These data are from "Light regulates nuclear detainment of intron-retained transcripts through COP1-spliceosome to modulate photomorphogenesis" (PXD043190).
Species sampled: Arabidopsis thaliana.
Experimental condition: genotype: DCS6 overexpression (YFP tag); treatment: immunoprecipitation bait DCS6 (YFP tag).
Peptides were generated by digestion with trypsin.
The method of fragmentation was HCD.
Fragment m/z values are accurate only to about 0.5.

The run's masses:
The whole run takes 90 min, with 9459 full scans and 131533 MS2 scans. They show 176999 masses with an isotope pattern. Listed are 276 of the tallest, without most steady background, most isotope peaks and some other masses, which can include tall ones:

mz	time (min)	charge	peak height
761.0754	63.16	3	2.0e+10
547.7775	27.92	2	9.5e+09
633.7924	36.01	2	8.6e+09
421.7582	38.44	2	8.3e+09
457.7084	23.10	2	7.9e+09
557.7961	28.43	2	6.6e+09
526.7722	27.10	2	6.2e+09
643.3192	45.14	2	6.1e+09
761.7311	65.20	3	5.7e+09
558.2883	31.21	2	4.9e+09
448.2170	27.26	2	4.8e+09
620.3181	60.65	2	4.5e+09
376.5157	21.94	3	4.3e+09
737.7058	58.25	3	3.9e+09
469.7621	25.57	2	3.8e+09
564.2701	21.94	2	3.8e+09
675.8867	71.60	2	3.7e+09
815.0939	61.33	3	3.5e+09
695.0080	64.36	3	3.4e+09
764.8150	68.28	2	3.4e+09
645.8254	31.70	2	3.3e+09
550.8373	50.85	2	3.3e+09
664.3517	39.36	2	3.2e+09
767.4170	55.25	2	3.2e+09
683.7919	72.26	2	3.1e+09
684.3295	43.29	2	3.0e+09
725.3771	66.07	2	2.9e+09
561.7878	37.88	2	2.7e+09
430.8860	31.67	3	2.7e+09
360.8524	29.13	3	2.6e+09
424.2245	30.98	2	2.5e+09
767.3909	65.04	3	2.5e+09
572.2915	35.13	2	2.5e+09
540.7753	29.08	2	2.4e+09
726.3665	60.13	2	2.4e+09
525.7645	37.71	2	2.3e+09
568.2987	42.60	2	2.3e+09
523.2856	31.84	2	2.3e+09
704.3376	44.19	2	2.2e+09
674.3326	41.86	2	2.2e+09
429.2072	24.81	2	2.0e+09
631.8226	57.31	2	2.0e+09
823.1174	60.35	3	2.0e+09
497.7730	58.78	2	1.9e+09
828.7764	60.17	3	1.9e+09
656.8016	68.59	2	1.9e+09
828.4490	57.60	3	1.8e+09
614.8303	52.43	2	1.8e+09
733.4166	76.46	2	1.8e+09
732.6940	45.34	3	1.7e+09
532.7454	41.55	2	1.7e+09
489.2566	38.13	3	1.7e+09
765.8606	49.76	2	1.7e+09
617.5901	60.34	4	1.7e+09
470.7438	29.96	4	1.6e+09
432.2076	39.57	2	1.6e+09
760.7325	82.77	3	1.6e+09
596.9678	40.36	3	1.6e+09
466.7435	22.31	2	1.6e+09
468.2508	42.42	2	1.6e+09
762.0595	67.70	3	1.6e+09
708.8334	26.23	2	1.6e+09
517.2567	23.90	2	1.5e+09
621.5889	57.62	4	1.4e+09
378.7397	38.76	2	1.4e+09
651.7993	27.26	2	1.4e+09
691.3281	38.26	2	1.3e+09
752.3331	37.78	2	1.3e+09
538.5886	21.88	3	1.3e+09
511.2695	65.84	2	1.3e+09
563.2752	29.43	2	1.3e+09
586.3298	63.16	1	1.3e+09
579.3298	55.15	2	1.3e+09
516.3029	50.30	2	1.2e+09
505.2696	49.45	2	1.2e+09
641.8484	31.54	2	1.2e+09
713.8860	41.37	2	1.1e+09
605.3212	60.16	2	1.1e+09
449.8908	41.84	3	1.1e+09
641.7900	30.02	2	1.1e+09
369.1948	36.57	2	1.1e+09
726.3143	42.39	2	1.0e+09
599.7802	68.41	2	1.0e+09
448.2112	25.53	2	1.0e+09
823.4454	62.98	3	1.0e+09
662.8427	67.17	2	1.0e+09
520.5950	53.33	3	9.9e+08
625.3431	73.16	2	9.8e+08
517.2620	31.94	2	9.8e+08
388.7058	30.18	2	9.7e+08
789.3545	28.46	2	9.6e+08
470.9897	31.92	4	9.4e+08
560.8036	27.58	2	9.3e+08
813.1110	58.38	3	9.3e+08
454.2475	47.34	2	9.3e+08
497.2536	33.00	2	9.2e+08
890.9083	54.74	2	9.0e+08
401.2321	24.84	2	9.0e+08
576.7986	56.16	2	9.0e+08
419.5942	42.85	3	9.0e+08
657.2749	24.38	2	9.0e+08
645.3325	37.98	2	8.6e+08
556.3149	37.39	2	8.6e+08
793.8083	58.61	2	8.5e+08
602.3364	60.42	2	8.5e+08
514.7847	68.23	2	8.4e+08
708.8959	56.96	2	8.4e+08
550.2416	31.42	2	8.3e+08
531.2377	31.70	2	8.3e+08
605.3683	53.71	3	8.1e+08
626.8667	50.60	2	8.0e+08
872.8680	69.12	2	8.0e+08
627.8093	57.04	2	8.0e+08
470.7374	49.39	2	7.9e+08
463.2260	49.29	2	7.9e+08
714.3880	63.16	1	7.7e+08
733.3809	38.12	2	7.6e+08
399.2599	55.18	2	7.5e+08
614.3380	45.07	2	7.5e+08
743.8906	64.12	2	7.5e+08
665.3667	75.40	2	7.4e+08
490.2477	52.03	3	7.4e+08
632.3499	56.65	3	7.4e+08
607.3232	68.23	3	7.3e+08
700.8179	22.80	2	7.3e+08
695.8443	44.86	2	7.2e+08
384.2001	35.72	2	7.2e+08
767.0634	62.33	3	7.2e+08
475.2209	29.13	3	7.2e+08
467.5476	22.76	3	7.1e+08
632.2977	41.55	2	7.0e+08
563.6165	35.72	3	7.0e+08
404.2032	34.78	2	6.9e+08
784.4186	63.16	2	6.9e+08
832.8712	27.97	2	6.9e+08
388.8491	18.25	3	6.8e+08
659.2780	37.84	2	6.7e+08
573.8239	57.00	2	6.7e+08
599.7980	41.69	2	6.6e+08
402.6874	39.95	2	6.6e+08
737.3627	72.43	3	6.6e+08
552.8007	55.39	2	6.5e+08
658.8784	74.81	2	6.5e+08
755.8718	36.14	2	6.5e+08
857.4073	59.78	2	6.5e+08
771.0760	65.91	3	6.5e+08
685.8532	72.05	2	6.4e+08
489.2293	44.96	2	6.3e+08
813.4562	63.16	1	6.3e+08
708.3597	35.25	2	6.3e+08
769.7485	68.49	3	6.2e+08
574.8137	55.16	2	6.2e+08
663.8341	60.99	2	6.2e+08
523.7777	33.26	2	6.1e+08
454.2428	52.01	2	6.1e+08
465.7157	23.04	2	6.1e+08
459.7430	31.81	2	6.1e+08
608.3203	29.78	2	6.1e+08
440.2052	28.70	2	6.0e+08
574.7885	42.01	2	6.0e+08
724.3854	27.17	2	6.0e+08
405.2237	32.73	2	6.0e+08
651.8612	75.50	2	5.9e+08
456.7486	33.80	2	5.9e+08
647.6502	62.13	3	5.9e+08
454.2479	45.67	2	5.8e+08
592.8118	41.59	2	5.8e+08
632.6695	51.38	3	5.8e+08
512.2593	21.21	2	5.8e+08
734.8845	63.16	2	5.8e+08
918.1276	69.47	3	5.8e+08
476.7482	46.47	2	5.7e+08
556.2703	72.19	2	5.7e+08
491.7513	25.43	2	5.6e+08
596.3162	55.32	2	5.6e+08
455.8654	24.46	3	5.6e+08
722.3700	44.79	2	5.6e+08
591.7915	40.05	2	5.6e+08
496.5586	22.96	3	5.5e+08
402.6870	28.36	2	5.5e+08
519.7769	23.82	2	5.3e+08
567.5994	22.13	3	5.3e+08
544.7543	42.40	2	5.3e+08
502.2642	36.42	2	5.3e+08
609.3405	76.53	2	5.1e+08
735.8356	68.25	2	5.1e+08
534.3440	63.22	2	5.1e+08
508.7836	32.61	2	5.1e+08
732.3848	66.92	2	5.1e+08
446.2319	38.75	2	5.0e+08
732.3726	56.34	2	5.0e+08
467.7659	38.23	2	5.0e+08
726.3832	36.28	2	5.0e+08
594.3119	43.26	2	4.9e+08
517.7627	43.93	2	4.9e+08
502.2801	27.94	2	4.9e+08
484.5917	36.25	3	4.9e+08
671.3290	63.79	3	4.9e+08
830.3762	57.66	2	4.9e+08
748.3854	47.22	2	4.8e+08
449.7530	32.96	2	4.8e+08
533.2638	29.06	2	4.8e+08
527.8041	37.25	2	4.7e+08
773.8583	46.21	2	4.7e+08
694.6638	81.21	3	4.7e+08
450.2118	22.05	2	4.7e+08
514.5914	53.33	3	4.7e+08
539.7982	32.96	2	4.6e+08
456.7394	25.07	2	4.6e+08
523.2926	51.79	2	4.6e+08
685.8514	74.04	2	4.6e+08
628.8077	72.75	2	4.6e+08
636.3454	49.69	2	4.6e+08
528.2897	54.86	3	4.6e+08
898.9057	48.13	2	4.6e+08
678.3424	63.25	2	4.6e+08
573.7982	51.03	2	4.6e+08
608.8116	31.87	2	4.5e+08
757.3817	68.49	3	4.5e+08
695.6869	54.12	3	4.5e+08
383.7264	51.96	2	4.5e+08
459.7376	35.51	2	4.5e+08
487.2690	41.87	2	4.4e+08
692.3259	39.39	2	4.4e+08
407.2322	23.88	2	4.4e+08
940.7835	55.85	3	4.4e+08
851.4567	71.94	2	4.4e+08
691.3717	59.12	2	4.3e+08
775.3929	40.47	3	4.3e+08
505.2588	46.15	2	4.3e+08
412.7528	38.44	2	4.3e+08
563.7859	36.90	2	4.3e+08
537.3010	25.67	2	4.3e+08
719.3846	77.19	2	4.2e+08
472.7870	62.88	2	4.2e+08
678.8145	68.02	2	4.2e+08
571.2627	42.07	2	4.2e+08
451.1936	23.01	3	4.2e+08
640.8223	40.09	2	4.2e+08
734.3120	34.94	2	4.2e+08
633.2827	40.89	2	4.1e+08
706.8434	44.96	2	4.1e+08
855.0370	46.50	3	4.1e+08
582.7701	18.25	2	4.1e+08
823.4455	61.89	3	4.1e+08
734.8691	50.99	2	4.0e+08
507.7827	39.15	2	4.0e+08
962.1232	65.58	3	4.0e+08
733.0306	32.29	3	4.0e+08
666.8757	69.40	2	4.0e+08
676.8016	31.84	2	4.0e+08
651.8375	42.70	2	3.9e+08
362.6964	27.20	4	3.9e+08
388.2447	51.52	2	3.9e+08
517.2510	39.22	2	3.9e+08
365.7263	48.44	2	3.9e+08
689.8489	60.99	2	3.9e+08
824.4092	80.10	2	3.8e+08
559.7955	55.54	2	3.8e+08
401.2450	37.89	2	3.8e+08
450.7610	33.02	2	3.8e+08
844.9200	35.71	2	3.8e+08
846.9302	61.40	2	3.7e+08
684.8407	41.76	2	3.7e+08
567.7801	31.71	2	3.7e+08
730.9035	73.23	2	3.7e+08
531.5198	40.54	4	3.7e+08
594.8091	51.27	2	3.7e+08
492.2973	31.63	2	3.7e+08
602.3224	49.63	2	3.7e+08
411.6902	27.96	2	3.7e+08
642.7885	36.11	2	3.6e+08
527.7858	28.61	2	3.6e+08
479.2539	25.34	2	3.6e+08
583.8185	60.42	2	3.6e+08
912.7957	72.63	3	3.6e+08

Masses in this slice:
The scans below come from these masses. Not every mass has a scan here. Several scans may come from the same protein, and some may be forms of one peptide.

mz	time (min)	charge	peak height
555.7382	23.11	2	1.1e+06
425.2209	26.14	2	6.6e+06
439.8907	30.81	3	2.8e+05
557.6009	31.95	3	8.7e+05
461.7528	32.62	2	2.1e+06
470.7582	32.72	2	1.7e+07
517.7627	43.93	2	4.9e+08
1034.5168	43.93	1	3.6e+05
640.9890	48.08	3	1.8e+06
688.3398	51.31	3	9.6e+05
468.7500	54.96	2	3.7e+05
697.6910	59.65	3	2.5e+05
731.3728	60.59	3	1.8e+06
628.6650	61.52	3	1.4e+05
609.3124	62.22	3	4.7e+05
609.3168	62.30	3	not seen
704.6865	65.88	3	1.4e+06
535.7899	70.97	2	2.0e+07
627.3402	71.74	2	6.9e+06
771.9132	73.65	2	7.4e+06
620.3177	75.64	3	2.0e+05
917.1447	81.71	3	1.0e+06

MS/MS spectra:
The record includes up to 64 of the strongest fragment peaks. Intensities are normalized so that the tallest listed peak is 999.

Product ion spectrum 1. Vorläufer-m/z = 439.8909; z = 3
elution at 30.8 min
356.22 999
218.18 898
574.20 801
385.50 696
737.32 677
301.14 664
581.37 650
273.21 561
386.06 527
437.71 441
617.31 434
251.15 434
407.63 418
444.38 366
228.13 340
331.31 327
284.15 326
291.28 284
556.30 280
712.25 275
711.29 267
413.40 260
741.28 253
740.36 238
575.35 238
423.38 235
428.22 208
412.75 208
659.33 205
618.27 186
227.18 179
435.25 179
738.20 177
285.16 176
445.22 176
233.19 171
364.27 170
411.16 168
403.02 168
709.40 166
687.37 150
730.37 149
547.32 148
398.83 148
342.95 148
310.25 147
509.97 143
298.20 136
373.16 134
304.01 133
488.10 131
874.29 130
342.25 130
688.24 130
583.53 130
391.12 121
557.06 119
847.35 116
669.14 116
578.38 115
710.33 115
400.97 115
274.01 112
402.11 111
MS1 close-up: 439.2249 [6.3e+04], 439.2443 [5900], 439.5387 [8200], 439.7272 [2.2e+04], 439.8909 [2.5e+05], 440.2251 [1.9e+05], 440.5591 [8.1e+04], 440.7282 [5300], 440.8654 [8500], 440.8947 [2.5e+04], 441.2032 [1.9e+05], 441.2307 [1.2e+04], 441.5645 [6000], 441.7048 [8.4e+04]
Assignments:
218.18 y2
273.21 a2
291.28 y5 2+
301.14 b2
331.31 y3
423.38 y7 2+
437.71 b7 2+
444.38 y4
574.20 b5
575.35 b5 iso1
581.37 y5
737.32 b6
738.20 b6 iso1
874.29 b7
Putative IDs: {"YHGDTYHLIAK": "99%"}

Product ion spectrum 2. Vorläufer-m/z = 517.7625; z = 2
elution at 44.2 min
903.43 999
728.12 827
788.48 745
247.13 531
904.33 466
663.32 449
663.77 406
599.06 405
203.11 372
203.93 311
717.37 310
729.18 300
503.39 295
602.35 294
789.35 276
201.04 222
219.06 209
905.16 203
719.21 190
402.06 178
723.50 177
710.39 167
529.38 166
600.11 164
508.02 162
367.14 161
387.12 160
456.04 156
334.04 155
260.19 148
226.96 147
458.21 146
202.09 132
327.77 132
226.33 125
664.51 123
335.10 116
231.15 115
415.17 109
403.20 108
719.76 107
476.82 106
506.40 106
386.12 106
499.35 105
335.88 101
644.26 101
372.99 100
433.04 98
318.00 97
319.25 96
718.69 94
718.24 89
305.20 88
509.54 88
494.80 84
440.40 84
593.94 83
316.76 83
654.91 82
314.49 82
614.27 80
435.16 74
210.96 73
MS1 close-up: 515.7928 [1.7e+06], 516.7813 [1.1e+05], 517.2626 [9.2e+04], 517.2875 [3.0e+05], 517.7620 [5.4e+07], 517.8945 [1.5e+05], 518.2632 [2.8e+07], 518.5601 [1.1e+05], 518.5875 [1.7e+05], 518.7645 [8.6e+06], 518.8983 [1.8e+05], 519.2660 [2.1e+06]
Assignments:
219.06 a2
247.13 b2
260.19 y2
318.00 b3
402.06 y4
415.17 b4-H2O
433.04 b4
503.39 y5
602.35 y6
717.37 y7
718.24 y7 iso1
788.48 y8
789.35 y8 iso1
903.43 y9
904.33 y9 iso1
Putative IDs: {"MDADVTAALK": "99%"}

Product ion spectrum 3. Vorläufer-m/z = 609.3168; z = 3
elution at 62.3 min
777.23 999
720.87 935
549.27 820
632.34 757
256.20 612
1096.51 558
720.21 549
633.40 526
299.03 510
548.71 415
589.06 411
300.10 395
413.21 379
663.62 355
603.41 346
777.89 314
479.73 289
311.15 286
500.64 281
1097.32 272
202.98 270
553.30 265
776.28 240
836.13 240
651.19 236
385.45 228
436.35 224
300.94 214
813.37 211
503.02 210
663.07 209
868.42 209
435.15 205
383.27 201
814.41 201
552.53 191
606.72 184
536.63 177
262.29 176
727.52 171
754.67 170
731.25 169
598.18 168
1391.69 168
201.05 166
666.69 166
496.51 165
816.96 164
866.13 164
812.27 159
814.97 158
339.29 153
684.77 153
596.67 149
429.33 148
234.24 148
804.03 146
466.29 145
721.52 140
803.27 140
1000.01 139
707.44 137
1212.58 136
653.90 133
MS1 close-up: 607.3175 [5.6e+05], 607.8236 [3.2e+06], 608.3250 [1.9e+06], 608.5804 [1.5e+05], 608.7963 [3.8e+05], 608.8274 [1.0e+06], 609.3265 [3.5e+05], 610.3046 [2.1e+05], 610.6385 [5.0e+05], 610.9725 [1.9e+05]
Assignments:
202.98 b2
234.24 y2
435.15 y8 2+
479.73 b9 2+
500.64 y9 2+
549.27 y10 2+
603.41 parent-H2O 3+
606.72 y11 2+
632.34 y6
653.90 y12-H2O 2+
663.07 y12 2+
720.21 y13 2+
731.25 y7
777.23 y14 2+
812.27 y15 2+
868.42 y8
1096.51 y10
1097.32 y10 iso1
Putative IDs: {"TTALDIDPMHVPSLTSK": "99%"}

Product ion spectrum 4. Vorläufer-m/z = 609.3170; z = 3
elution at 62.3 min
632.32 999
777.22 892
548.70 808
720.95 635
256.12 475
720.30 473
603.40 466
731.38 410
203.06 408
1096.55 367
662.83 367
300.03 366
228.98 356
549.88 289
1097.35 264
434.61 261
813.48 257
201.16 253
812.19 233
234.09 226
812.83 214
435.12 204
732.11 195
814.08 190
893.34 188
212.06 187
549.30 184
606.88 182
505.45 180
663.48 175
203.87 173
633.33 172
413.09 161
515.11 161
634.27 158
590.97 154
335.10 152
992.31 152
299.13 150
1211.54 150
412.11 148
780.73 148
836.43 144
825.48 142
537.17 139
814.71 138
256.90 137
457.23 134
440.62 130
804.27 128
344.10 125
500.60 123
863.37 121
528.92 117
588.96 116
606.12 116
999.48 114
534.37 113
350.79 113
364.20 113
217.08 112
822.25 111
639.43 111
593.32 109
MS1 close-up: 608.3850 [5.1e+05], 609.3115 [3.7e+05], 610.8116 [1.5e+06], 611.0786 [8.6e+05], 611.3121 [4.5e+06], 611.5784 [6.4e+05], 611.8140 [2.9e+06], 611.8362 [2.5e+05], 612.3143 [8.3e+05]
The same precursor as scan 3 and at about the same time. Shared peaks include that scan's b2, y2, y6, y7, y10, y12 2+, y13 2+ and y14 2+.
Assignments:
203.06 b2
217.08 y2-NH3
234.09 y2
256.12 b3-H2O
335.10 y3
434.61 y8 2+
548.70 y10 2+ or b10 2+
588.96 b11-H2O 2+
603.40 parent-H2O 3+
606.12 y11 2+
632.32 y6
633.33 y6 iso1
662.83 y12 2+
720.30 y13 2+
731.38 y7
777.22 y14 2+
863.37 y16 2+
999.48 y9
1096.55 y10
1097.35 y10 iso1
1211.54 y11
Putative IDs: {"TTALDIDPMHVPSLTSK": "99%"}

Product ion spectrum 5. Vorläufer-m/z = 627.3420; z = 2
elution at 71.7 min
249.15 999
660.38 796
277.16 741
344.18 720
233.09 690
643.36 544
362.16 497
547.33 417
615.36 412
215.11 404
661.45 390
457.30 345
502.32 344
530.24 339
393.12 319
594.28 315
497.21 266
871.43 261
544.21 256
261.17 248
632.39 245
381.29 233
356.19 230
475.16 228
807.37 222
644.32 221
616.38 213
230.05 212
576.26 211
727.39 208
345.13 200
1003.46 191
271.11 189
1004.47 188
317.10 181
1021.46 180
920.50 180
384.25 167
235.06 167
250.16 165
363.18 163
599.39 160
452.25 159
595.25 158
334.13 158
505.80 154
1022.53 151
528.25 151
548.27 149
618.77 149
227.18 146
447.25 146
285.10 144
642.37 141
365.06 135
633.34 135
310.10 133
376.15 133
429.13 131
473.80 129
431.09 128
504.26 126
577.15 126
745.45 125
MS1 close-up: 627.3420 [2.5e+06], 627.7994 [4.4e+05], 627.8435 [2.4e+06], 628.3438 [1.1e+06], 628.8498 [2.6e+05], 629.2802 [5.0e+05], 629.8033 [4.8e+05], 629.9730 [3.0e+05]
Assignments:
215.11 y2-H2O
233.09 y2
249.15 a2
277.16 b2
334.13 y3
376.15 b3
497.21 y4
530.24 b5-NH3
547.33 b5
548.27 b5 iso1
576.26 y5-H2O
594.28 y5
595.25 y5 iso1
632.39 a6
642.37 b6-H2O
643.36 b6-NH3
644.32 b6-NH3 iso1
660.38 b6
661.45 b6 iso1
920.50 b8
1003.46 b9-H2O
1021.46 b9
Putative IDs: {"LYVGNLPYTIT": "99%"}

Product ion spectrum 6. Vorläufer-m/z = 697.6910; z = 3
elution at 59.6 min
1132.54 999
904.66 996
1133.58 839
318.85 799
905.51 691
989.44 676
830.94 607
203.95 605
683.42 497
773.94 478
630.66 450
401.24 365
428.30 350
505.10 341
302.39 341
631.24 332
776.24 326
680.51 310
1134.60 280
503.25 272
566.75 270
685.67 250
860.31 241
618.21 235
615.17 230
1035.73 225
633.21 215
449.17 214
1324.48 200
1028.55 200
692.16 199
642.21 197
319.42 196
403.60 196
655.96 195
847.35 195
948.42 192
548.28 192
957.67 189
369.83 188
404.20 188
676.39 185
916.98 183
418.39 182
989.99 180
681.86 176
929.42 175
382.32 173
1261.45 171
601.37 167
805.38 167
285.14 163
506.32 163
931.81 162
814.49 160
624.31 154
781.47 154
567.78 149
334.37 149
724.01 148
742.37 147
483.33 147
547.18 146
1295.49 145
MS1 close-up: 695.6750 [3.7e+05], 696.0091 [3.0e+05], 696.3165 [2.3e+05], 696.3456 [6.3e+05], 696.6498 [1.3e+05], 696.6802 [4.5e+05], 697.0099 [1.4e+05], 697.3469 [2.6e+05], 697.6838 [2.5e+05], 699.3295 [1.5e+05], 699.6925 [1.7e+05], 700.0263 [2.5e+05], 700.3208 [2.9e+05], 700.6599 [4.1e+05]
Assignments:
203.95 y2
318.85 y3
505.10 y5
566.75 y12 2+
618.21 y6
630.66 y13 2+
680.51 y14 2+
776.24 y8
830.94 y17 2+
904.66 y18 2+
948.42 y10
989.44 y20 2+
1132.54 y12
1133.58 y12 iso1
Putative IDs: {"LGIFDADVKPSGDSALSVDGK": "99%"}

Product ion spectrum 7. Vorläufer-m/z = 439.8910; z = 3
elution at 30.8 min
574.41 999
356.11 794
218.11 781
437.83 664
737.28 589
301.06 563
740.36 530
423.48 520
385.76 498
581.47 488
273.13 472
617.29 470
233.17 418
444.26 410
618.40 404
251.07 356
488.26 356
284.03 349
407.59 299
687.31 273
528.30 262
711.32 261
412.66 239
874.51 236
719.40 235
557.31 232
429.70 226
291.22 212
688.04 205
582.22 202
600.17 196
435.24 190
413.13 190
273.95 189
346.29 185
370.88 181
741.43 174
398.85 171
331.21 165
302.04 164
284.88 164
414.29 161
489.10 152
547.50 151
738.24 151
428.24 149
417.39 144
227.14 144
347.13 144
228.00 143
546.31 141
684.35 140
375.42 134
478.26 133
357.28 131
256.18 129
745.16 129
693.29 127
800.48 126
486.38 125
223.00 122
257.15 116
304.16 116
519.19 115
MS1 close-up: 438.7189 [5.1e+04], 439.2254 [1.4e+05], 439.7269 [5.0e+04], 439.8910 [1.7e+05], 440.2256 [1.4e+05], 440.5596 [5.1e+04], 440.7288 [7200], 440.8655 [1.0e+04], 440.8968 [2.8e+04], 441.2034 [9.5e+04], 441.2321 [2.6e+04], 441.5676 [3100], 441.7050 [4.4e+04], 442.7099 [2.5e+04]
Same precursor as scan 1 and at about the same time. The peaks in common include scan 1's b6, b7 2+, y2, y3, y4, y5, y5 2+ and y7 2+.
Assignments:
218.11 y2
273.13 a2
291.22 y5 2+
301.06 b2
331.21 y3
385.76 y10 3+
423.48 y7 2+
437.83 b7 2+
444.26 y4
574.41 b5
581.47 y5
737.28 b6
738.24 b6 iso1
Putative IDs: {"YHGDTYHLIAK": "99%"}

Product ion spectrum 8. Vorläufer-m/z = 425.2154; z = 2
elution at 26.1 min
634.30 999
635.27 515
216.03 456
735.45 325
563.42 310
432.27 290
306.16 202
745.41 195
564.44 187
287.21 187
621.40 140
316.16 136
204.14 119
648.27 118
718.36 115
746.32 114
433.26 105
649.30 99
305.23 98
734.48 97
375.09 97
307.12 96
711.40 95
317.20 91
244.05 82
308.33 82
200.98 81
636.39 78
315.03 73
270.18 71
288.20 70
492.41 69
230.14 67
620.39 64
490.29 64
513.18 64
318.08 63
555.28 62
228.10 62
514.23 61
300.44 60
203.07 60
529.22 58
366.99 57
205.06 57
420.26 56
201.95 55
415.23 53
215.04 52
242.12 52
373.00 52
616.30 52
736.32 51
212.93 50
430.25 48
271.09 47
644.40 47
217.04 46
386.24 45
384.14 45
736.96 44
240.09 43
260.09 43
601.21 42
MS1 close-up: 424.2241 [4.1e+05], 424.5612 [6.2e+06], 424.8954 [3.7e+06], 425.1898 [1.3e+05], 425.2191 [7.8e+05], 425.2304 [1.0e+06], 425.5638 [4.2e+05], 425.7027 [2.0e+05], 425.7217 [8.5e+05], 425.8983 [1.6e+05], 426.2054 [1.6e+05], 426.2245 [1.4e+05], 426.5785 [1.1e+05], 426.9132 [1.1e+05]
Assignments:
216.03 b2
287.21 b3
375.09 y3
415.23 y4-NH3
432.27 y4
433.26 y4 iso1
563.42 y5
616.30 y6-H2O
634.30 y6
635.27 y6 iso1
745.41 y7-NH3
746.32 y7-NH3 iso1
Putative IDs: {"SQAMGSLR": "85%"}

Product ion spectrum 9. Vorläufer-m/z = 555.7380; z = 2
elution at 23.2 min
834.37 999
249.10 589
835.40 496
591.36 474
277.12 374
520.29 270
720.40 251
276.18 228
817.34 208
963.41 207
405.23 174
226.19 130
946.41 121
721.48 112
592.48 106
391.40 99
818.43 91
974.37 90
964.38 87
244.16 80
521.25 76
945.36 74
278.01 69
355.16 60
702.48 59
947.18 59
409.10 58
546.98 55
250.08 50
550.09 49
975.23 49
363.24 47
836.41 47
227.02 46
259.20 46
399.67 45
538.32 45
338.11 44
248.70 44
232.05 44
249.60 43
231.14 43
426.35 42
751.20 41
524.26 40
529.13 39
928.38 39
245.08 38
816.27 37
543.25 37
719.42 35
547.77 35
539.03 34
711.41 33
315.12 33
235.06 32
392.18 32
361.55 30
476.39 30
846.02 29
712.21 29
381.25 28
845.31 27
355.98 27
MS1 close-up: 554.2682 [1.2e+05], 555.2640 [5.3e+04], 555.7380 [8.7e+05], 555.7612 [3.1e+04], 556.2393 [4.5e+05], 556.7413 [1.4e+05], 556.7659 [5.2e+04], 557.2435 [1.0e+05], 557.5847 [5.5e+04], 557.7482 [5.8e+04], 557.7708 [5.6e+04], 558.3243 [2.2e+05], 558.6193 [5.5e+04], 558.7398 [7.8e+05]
Assignments:
249.10 a2
276.18 y2
277.12 b2
363.24 a3
391.40 b3
405.23 y3
520.29 y4 or b4
591.36 y5
592.48 y5 iso1
720.40 y6
721.48 y6 iso1
817.34 b7-H2O
818.43 b7-H2O iso1
834.37 y7
945.36 y8-H2O
946.41 y8-NH3
963.41 y8
964.38 y8 iso1
Putative IDs: {"FENEADETR": "99%"}

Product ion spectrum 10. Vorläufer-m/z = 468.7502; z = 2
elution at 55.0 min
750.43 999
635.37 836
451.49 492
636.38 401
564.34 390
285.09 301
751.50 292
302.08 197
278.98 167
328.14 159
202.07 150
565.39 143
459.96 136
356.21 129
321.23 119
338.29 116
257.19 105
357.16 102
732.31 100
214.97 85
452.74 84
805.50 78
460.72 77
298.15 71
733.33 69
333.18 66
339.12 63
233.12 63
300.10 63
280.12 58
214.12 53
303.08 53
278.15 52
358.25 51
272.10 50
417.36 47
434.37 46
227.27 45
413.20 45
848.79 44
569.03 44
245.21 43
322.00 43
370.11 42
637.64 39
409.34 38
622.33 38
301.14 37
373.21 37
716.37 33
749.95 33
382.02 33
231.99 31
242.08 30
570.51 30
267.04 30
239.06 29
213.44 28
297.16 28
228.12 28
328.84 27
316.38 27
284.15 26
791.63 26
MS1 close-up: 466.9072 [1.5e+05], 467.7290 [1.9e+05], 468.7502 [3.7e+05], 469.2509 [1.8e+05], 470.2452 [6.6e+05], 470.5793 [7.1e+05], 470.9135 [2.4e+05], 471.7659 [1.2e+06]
Assignments:
284.15 b2-H2O
302.08 b2
321.23 y2-NH3
338.29 y2
373.21 b3
459.96 parent-H2O 2+
564.34 y4
565.39 y4 iso1
635.37 y5
636.38 y5 iso1
750.43 y6
751.50 y6 iso1
Putative IDs: {"WDALLYR": "98%"}

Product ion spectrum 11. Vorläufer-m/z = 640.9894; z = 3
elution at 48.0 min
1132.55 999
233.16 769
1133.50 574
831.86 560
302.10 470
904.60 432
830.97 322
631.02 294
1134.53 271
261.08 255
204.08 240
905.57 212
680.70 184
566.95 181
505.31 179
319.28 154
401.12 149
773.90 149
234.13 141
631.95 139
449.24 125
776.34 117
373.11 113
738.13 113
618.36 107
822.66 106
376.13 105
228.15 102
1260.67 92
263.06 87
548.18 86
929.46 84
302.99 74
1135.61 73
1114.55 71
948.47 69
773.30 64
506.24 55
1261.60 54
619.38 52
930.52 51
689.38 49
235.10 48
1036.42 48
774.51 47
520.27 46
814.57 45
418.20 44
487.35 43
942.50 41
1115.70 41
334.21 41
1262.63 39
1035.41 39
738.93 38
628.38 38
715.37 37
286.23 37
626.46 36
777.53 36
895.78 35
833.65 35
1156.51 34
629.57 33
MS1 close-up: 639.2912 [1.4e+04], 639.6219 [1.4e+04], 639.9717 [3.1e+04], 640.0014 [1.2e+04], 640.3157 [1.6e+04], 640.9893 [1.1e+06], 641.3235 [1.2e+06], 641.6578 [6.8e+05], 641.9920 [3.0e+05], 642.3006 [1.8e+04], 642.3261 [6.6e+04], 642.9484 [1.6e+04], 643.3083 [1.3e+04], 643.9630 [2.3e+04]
Against scan 6, the neutral mass is about 170.10 Da lighter. Recurring here: that scan's y8, y10, y12, y12 2+, y13 2+, y14 2+, y17 2+ and y18 2+.
Assignments:
204.08 y2
233.16 a2
261.08 b2
302.10 y3-NH3
319.28 y3
376.13 b3
401.12 y4-NH3
418.20 y4
505.31 y5
506.24 y5 iso1
566.95 y12 2+
618.36 y6
619.38 y6 iso1
631.02 y13 2+
680.70 y14 2+
689.38 y7
738.13 y15 2+
773.30 y16 2+
776.34 y8
777.53 y8 iso1
830.97 y17 2+
904.60 y18 2+
948.47 y10
1035.41 y11
1114.55 y12-H2O
1115.70 y12-H2O iso1
1132.55 y12
1133.50 y12 iso1
1260.67 y13
1261.60 y13 iso1
Putative IDs: {"IFDADVKPSGDSALSVDGK": "99%"}

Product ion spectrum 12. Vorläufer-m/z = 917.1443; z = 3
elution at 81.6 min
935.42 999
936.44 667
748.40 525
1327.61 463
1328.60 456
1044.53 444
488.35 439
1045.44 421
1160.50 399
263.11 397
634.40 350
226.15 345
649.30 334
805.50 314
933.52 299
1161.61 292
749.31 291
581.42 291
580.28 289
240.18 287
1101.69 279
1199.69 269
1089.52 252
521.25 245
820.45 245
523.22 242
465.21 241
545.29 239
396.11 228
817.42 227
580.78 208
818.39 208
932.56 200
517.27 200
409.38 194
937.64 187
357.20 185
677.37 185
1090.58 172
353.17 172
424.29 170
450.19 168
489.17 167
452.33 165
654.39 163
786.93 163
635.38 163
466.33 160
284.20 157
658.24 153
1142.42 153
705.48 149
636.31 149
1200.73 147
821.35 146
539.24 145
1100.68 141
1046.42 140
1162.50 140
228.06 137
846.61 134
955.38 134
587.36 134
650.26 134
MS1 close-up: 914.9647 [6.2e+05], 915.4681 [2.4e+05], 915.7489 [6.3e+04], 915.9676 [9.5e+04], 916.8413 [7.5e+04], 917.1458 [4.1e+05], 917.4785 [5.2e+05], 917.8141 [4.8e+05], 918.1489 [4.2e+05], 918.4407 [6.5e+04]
Assignments:
263.11 y2
284.20 b3
424.29 a5
452.33 b5
488.35 y5
489.17 y5 iso1
523.22 b6
580.28 b7
677.37 b8
748.40 b9
749.31 b9 iso1
817.42 a10
932.56 b11
955.38 y10-H2O
1044.53 y11
1100.68 b13
1199.69 b14
1200.73 b14 iso1
1327.61 b15
1328.60 b15 iso1
Putative IDs: {"ALVPAAGPAPSPAVQPPSPAALADDPGAML": "90%"}

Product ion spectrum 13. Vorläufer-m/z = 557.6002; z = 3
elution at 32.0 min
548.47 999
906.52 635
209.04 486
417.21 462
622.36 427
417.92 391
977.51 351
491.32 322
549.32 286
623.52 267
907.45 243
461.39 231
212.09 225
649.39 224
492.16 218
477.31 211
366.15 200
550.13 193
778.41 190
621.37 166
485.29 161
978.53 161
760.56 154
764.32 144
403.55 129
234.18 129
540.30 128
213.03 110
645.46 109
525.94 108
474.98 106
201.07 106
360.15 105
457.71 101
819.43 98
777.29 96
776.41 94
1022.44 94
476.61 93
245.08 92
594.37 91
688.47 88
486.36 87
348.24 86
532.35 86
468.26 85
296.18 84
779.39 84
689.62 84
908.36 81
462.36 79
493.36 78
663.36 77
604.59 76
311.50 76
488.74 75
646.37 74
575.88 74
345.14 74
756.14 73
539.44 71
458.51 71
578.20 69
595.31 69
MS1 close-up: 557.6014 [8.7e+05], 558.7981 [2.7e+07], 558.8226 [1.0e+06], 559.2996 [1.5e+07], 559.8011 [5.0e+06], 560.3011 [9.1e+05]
Assignments:
201.07 a2
234.18 y2
345.14 y3-NH3
348.24 b3-H2O
366.15 b3
461.39 y4
462.36 y4 iso1
532.35 b5-H2O
548.47 y5
549.32 y5 iso1
645.46 b6-H2O
649.39 y6
663.36 b6
764.32 y7
778.41 b7
779.39 b7 iso1
1022.44 b9
Putative IDs: {"EVHPSLDEDTSVQSK": "99%"}

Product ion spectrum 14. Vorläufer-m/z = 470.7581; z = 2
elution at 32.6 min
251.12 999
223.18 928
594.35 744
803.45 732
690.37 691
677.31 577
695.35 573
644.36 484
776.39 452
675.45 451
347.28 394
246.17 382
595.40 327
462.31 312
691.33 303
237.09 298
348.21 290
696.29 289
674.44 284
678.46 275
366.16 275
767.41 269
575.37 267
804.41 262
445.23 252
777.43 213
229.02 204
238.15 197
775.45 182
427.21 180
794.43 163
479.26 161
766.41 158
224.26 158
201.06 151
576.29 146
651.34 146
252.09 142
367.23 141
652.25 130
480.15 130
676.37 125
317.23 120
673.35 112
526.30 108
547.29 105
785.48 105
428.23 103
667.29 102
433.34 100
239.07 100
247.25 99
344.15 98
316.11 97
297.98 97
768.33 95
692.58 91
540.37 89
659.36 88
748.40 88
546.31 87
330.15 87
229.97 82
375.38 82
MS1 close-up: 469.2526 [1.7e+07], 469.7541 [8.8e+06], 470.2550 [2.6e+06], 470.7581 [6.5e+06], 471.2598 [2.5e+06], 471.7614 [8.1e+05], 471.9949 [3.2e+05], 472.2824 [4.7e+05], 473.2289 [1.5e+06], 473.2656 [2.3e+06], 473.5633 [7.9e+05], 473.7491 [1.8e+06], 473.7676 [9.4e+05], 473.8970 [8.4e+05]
Assignments:
223.18 a2
246.17 y2
251.12 b2
347.28 y3
366.16 b3
445.23 y4-NH3
479.26 b4
575.37 y5
594.35 b5
595.40 b5 iso1
673.35 y6-NH3
677.31 b6-H2O
678.46 b6-H2O iso1
690.37 y6
691.33 y6 iso1
695.35 b6
696.29 b6 iso1
776.39 b7-H2O
777.43 b7-H2O iso1
785.48 y7-H2O
794.43 b7
803.45 y7
804.41 y7 iso1
Putative IDs: {"HLDLDTVK": "99%"}

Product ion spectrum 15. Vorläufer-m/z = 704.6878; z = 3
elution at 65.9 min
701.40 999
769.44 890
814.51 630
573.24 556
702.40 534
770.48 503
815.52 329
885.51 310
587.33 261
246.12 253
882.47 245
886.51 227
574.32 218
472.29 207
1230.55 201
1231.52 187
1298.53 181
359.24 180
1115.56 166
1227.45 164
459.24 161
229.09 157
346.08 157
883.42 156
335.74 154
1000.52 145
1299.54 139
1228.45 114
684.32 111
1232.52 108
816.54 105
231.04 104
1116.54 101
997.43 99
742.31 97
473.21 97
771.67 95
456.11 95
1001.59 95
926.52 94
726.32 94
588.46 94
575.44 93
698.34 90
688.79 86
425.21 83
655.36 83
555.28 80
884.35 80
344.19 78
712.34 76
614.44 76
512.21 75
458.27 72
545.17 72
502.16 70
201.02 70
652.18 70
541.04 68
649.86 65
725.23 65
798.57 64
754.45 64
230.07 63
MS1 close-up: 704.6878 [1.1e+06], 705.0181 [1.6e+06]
Assignments:
229.09 y2-NH3
246.12 y2
335.74 b6 2+
359.24 y3
472.29 y4
502.16 b4
545.17 a5
555.28 b5-H2O
573.24 b5
574.32 b5 iso1
587.33 y5
588.46 y5 iso1
614.44 b11 2+
649.86 b12 2+
684.32 y6-NH3
701.40 y6
702.40 y6 iso1
754.45 b14-H2O 2+
769.44 b7
814.51 y7
815.52 y7 iso1
882.47 b8
883.42 b8 iso1
885.51 y8
886.51 y8 iso1
997.43 b9
1000.52 y9
1001.59 y9 iso1
1115.56 y10
1116.54 y10 iso1
1227.45 b11
1228.45 b11 iso1
1230.55 y11
1231.52 y11 iso1
1298.53 b12
1299.54 b12 iso1
Putative IDs: {"KEEDAPVLDDDALNDLIAR": "99%"}

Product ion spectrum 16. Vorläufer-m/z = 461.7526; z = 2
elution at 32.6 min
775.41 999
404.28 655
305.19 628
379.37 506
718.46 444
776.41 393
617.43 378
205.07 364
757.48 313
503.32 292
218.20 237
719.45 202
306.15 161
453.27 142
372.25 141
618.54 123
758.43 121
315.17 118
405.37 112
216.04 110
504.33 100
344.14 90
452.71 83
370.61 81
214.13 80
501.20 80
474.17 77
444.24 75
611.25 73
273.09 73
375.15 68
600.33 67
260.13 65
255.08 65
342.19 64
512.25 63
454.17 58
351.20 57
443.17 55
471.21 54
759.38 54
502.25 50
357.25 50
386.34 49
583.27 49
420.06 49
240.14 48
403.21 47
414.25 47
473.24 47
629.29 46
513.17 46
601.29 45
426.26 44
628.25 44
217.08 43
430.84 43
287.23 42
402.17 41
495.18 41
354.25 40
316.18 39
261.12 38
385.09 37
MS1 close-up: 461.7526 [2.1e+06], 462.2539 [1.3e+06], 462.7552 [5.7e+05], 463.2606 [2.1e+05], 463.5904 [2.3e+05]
Assignments:
205.07 b2
218.20 y2
287.23 y3-H2O
305.19 y3
306.15 b3
386.34 y4-H2O
402.17 b4-H2O
403.21 b4-NH3
404.28 y4
405.37 y4 iso1
452.71 parent-H2O 2+
501.20 b5-H2O
503.32 y5
504.33 y5 iso1
617.43 y6
618.54 y6 iso1
718.46 y7
719.45 y7 iso1
775.41 y8
Putative IDs: {"FGTNVVSAK": "99%"}

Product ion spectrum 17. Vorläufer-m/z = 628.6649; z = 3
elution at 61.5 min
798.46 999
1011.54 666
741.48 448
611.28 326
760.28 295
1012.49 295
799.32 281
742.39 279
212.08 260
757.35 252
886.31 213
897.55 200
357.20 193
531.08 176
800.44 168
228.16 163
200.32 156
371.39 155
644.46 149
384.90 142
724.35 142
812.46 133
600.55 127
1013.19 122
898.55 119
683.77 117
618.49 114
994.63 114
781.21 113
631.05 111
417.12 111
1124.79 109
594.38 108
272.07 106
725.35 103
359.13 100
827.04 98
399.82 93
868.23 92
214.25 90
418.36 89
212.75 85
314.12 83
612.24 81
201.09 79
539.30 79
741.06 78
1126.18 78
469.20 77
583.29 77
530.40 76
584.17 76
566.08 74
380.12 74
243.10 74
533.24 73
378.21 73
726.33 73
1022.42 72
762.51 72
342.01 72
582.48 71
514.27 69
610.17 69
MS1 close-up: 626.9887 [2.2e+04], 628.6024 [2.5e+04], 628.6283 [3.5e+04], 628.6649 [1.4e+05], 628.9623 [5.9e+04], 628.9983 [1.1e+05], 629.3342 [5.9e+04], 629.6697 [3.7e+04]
Assignments:
228.16 b2
357.20 b3
371.39 y6 2+
399.82 y7 2+
417.12 y3
530.40 y4
644.46 y5
741.48 y6
760.28 b7
798.46 y7
799.32 y7 iso1
897.55 y8
898.55 y8 iso1
1011.54 y9
1012.49 y9 iso1
1124.79 y10
Putative IDs: {"NLESTNTINVGPNLLER": "99%"}

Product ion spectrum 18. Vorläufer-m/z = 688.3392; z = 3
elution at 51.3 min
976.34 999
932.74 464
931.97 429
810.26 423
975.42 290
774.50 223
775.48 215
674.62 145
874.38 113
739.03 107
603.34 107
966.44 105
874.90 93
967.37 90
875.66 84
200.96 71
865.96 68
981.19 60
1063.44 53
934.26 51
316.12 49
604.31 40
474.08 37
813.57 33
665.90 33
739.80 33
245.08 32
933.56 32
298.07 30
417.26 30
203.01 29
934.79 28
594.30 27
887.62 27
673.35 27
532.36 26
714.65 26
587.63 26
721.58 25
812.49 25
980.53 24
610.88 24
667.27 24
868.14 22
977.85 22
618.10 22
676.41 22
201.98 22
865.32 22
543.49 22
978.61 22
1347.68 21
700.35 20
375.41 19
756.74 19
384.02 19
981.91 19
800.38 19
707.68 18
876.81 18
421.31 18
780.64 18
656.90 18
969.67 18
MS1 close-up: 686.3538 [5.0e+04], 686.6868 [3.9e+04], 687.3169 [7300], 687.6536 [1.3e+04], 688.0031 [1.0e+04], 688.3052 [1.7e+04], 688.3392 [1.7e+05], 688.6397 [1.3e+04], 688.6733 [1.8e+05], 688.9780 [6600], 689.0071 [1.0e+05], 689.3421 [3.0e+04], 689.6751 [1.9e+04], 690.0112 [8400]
Assignments:
200.96 b2
298.07 b3-H2O
316.12 b3
532.36 y9 2+
603.34 y5
604.31 y5 iso1
673.35 b12 2+
674.62 y11 2+
739.03 y12 2+
774.50 y13 2+
810.26 y14 2+
874.38 y15 2+
931.97 y16 2+
966.44 y8
975.42 y17 2+
1063.44 y9
1347.68 y11
Putative IDs: {"ISDEAAEQRPTFDVESLR": "99%"}

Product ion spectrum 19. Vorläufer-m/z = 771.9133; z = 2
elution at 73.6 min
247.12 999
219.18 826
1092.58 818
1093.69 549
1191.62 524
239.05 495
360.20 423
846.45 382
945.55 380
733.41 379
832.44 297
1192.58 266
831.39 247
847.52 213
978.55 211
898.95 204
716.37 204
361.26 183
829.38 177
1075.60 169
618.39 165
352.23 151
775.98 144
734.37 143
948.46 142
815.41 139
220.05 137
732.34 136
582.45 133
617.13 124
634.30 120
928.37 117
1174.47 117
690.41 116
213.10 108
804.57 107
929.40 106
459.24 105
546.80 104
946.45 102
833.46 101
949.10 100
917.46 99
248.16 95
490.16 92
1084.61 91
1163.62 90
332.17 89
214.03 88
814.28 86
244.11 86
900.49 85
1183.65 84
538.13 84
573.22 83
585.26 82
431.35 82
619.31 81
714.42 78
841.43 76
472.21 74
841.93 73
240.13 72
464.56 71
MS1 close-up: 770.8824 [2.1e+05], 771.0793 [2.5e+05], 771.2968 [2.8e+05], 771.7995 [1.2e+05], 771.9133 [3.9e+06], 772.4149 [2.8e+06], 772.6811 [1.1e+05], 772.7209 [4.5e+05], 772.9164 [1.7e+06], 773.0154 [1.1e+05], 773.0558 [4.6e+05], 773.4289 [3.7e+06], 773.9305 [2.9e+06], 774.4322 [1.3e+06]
Assignments:
219.18 a2
239.05 y2
247.12 b2
332.17 a3
352.23 y3
360.20 b3
431.35 a4
459.24 b4
831.39 b7
841.43 y7
978.55 b8
1075.60 b9-NH3
1084.61 y9
1092.58 b9
1093.69 b9 iso1
1163.62 a10
1183.65 y10
1191.62 b10
1192.58 b10 iso1
Putative IDs: {"VFLVDKEFNVIGY": "99%"}

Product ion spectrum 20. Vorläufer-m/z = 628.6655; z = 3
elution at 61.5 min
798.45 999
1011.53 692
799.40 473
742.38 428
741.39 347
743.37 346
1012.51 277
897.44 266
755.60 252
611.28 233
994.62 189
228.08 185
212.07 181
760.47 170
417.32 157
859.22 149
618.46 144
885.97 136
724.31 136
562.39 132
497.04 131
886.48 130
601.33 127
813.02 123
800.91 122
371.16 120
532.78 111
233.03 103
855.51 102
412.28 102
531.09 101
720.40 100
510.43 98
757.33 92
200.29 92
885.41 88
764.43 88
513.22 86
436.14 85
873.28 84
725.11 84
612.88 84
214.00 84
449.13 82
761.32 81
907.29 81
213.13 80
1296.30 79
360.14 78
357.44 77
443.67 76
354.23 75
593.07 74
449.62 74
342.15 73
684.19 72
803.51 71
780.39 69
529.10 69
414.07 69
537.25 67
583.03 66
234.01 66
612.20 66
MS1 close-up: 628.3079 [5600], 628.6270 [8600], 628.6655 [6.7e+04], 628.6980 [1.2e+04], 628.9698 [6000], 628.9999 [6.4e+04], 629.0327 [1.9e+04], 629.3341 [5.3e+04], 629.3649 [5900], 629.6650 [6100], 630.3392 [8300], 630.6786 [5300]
Same precursor as scan 17 and at about the same time. Recurring here: that scan's b2, y3, y6, y6 2+, y7, y8 and y9.
Assignments:
228.08 b2
371.16 y6 2+
417.32 y3
449.13 y8 2+
741.39 y6
742.38 b7-H2O
755.60 y14-H2O 2+
764.43 y14 2+
780.39 y7-H2O
798.45 y7
799.40 y7 iso1
855.51 b16 2+
873.28 b8
885.97 y16 2+
897.44 y8
1011.53 y9
1012.51 y9 iso1
Putative IDs: {"NLESTNTINVGPNLLER": "99%"}

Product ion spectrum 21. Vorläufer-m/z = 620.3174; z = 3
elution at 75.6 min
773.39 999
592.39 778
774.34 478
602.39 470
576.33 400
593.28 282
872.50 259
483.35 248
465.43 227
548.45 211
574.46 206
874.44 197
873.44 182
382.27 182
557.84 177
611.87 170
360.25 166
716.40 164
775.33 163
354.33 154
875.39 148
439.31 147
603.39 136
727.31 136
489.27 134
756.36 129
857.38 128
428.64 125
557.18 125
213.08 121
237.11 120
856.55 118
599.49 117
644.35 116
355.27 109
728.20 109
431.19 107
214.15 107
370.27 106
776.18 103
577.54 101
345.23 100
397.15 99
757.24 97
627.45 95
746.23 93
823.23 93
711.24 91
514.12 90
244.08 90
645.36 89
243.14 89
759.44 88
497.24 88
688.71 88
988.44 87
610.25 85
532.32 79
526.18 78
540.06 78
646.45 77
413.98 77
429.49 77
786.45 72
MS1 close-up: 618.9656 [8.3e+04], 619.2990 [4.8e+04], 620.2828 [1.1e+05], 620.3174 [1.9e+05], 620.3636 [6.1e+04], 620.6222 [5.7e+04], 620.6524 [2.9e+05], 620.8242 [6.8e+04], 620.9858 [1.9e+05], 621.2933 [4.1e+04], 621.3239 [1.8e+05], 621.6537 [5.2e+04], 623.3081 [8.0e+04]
Assignments:
360.25 y4
489.27 y5
557.84 y11 2+
602.39 y6
603.39 y6 iso1
644.35 b6
716.40 y7
727.31 b7-H2O
756.36 y8-NH3
773.39 y8
774.34 y8 iso1
857.38 b8-NH3 or b17 2+
872.50 y9
873.44 y9 iso1
874.44 b8
Putative IDs: {"NVESDVTELVGNIEGGVK": "99%"}

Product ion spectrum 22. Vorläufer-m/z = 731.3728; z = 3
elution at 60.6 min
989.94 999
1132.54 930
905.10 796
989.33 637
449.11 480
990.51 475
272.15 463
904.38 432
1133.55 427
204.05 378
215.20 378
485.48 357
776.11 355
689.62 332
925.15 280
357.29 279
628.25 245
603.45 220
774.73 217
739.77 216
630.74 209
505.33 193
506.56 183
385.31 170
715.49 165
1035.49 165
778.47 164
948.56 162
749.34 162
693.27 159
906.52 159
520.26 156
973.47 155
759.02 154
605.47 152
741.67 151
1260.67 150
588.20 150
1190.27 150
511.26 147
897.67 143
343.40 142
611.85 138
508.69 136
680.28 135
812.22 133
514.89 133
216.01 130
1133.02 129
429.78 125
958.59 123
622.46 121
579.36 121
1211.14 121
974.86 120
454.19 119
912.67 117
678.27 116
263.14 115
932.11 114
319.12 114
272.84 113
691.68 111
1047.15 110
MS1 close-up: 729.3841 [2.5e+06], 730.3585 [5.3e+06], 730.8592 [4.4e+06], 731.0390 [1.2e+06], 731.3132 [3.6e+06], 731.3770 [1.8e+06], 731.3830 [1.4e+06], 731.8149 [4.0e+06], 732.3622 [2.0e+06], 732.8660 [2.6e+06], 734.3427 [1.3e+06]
Relative to scan 6, this peptide measures about 101.05 Da heavier. Recurring here: that scan's y3, y5, y10, y12, y13 2+, y14 2+, y18 2+ and y20 2+.
Assignments:
204.05 y2
215.20 b2
272.15 b3
319.12 y3
357.29 a4
385.31 b4
454.19 y14 3+
505.33 y5
579.36 b11 2+
630.74 y13 2+
680.28 y14 2+
904.38 y18 2+
948.56 y10
989.94 y20 2+
1035.49 y11
1132.54 y12
1260.67 y13
Putative IDs: {"TLGIFDADVKPSGDSALSVDGK": "99%"}

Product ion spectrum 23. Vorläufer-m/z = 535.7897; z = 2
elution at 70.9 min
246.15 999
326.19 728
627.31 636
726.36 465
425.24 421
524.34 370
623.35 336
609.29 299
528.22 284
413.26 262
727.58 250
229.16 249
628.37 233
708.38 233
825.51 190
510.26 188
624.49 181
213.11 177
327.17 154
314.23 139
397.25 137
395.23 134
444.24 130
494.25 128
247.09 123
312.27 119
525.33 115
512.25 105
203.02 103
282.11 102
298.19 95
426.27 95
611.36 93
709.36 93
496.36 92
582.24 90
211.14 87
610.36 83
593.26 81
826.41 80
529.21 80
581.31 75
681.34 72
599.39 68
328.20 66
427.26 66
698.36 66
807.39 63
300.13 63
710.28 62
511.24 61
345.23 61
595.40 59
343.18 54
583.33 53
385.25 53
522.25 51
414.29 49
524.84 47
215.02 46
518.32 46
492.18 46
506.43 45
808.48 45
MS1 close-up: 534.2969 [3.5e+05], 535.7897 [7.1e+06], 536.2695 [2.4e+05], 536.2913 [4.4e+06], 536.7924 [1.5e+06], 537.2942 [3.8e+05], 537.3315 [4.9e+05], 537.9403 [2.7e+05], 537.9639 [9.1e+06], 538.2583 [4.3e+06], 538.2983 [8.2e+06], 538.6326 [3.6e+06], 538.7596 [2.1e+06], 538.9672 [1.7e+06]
Assignments:
203.02 b2
229.16 y2-NH3
246.15 y2
282.11 b3-H2O
300.13 b3
345.23 y3
385.25 a4
395.23 b4-H2O
413.26 b4
414.29 b4 iso1
444.24 y4
510.26 b5-H2O
511.24 b5-H2O iso1
528.22 b5
529.21 b5 iso1
599.39 a6
609.29 b6-H2O
610.36 b6-H2O iso1
627.31 b6
628.37 b6 iso1
698.36 a7
708.38 b7-H2O
709.36 b7-H2O iso1
726.36 b7
807.39 b8-H2O
825.51 b8
826.41 b8 iso1
Putative IDs: {"DSPLDVVVIN": "99%"}

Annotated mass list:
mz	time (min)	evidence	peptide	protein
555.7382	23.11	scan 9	FENEADETR	SYD
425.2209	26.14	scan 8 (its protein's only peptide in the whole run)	SQAMGSLR	IQD32 (rests on one peptide)
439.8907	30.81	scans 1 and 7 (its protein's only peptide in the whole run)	YHGDTYHLIAK	At4g17486 (rests on one peptide)
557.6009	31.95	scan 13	EVHPSLDEDTSVQSK	MAP65-1
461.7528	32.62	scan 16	FGTNVVSAK	ALPHAC-AD
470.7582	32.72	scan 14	HLDLDTVK	DRG3
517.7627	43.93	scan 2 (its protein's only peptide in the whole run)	MDADVTAALK	SYP122 (rests on one peptide)
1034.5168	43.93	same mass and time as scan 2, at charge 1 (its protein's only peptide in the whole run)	MDADVTAALK	SYP122 (rests on one peptide)
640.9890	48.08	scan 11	IFDADVKPSGDSALSVDGK	GAPA2
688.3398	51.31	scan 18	ISDEAAEQRPTFDVESLR	O-fucosyltransferase family protein (A0A7G2E3Q1)
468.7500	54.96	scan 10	WDALLYR	O-fucosyltransferase family protein (A0A7G2E3Q1) (or a close relative)
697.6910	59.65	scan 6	LGIFDADVKPSGDSALSVDGK	GAPA2
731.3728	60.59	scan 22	TLGIFDADVKPSGDSALSVDGK	GAPA2
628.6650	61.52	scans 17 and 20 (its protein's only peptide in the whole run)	NLESTNTINVGPNLLER	UGT79B2 (rests on one peptide)
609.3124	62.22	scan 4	TTALDIDPMHVPSLTSK	NPGR2
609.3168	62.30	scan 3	TTALDIDPMHVPSLTSK	NPGR2
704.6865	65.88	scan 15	KEEDAPVLDDDALNDLIAR	SYD
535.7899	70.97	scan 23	DSPLDVVVIN	GAPA2
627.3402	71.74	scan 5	LYVGNLPYTIT	CP33
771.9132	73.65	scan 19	VFLVDKEFNVIGY	At1g52360
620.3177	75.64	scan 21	NVESDVTELVGNIEGGVK	ELP1
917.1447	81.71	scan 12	ALVPAAGPAPSPAVQPPSPAALADDPGAML	ALPHAC-AD

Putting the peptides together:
- Scans 6, 11, 22 and 23: 4 peptides of Glyceraldehyde-3-phosphate dehydrogenase GAPA2, chloroplastic (GAPA2, Q9LPW0). These scans cover residues 88-97 and 114-135 of its 399 residues.
- Scans 9 and 15: 2 peptides of Chromatin structure-remodeling complex protein SYD (SYD, F4IHS2). These scans cover residues 693-701 and 1249-1267 of its 3574 residues.
- Scans 10 and 18: 2 peptides of O-fucosyltransferase family protein (AT9943_LOCUS3836, A0A7G2E3Q1). These scans cover residues 671-688 and 1123-1129 of its 1195 residues. 1 of the peptides could also come from a close relative.
- Scans 12 and 16: 2 peptides of AP-2 complex subunit alpha-2 (ALPHAC-AD, Q8LPK4). These scans cover residues 838-846 and 980-1009 of its 1013 residues.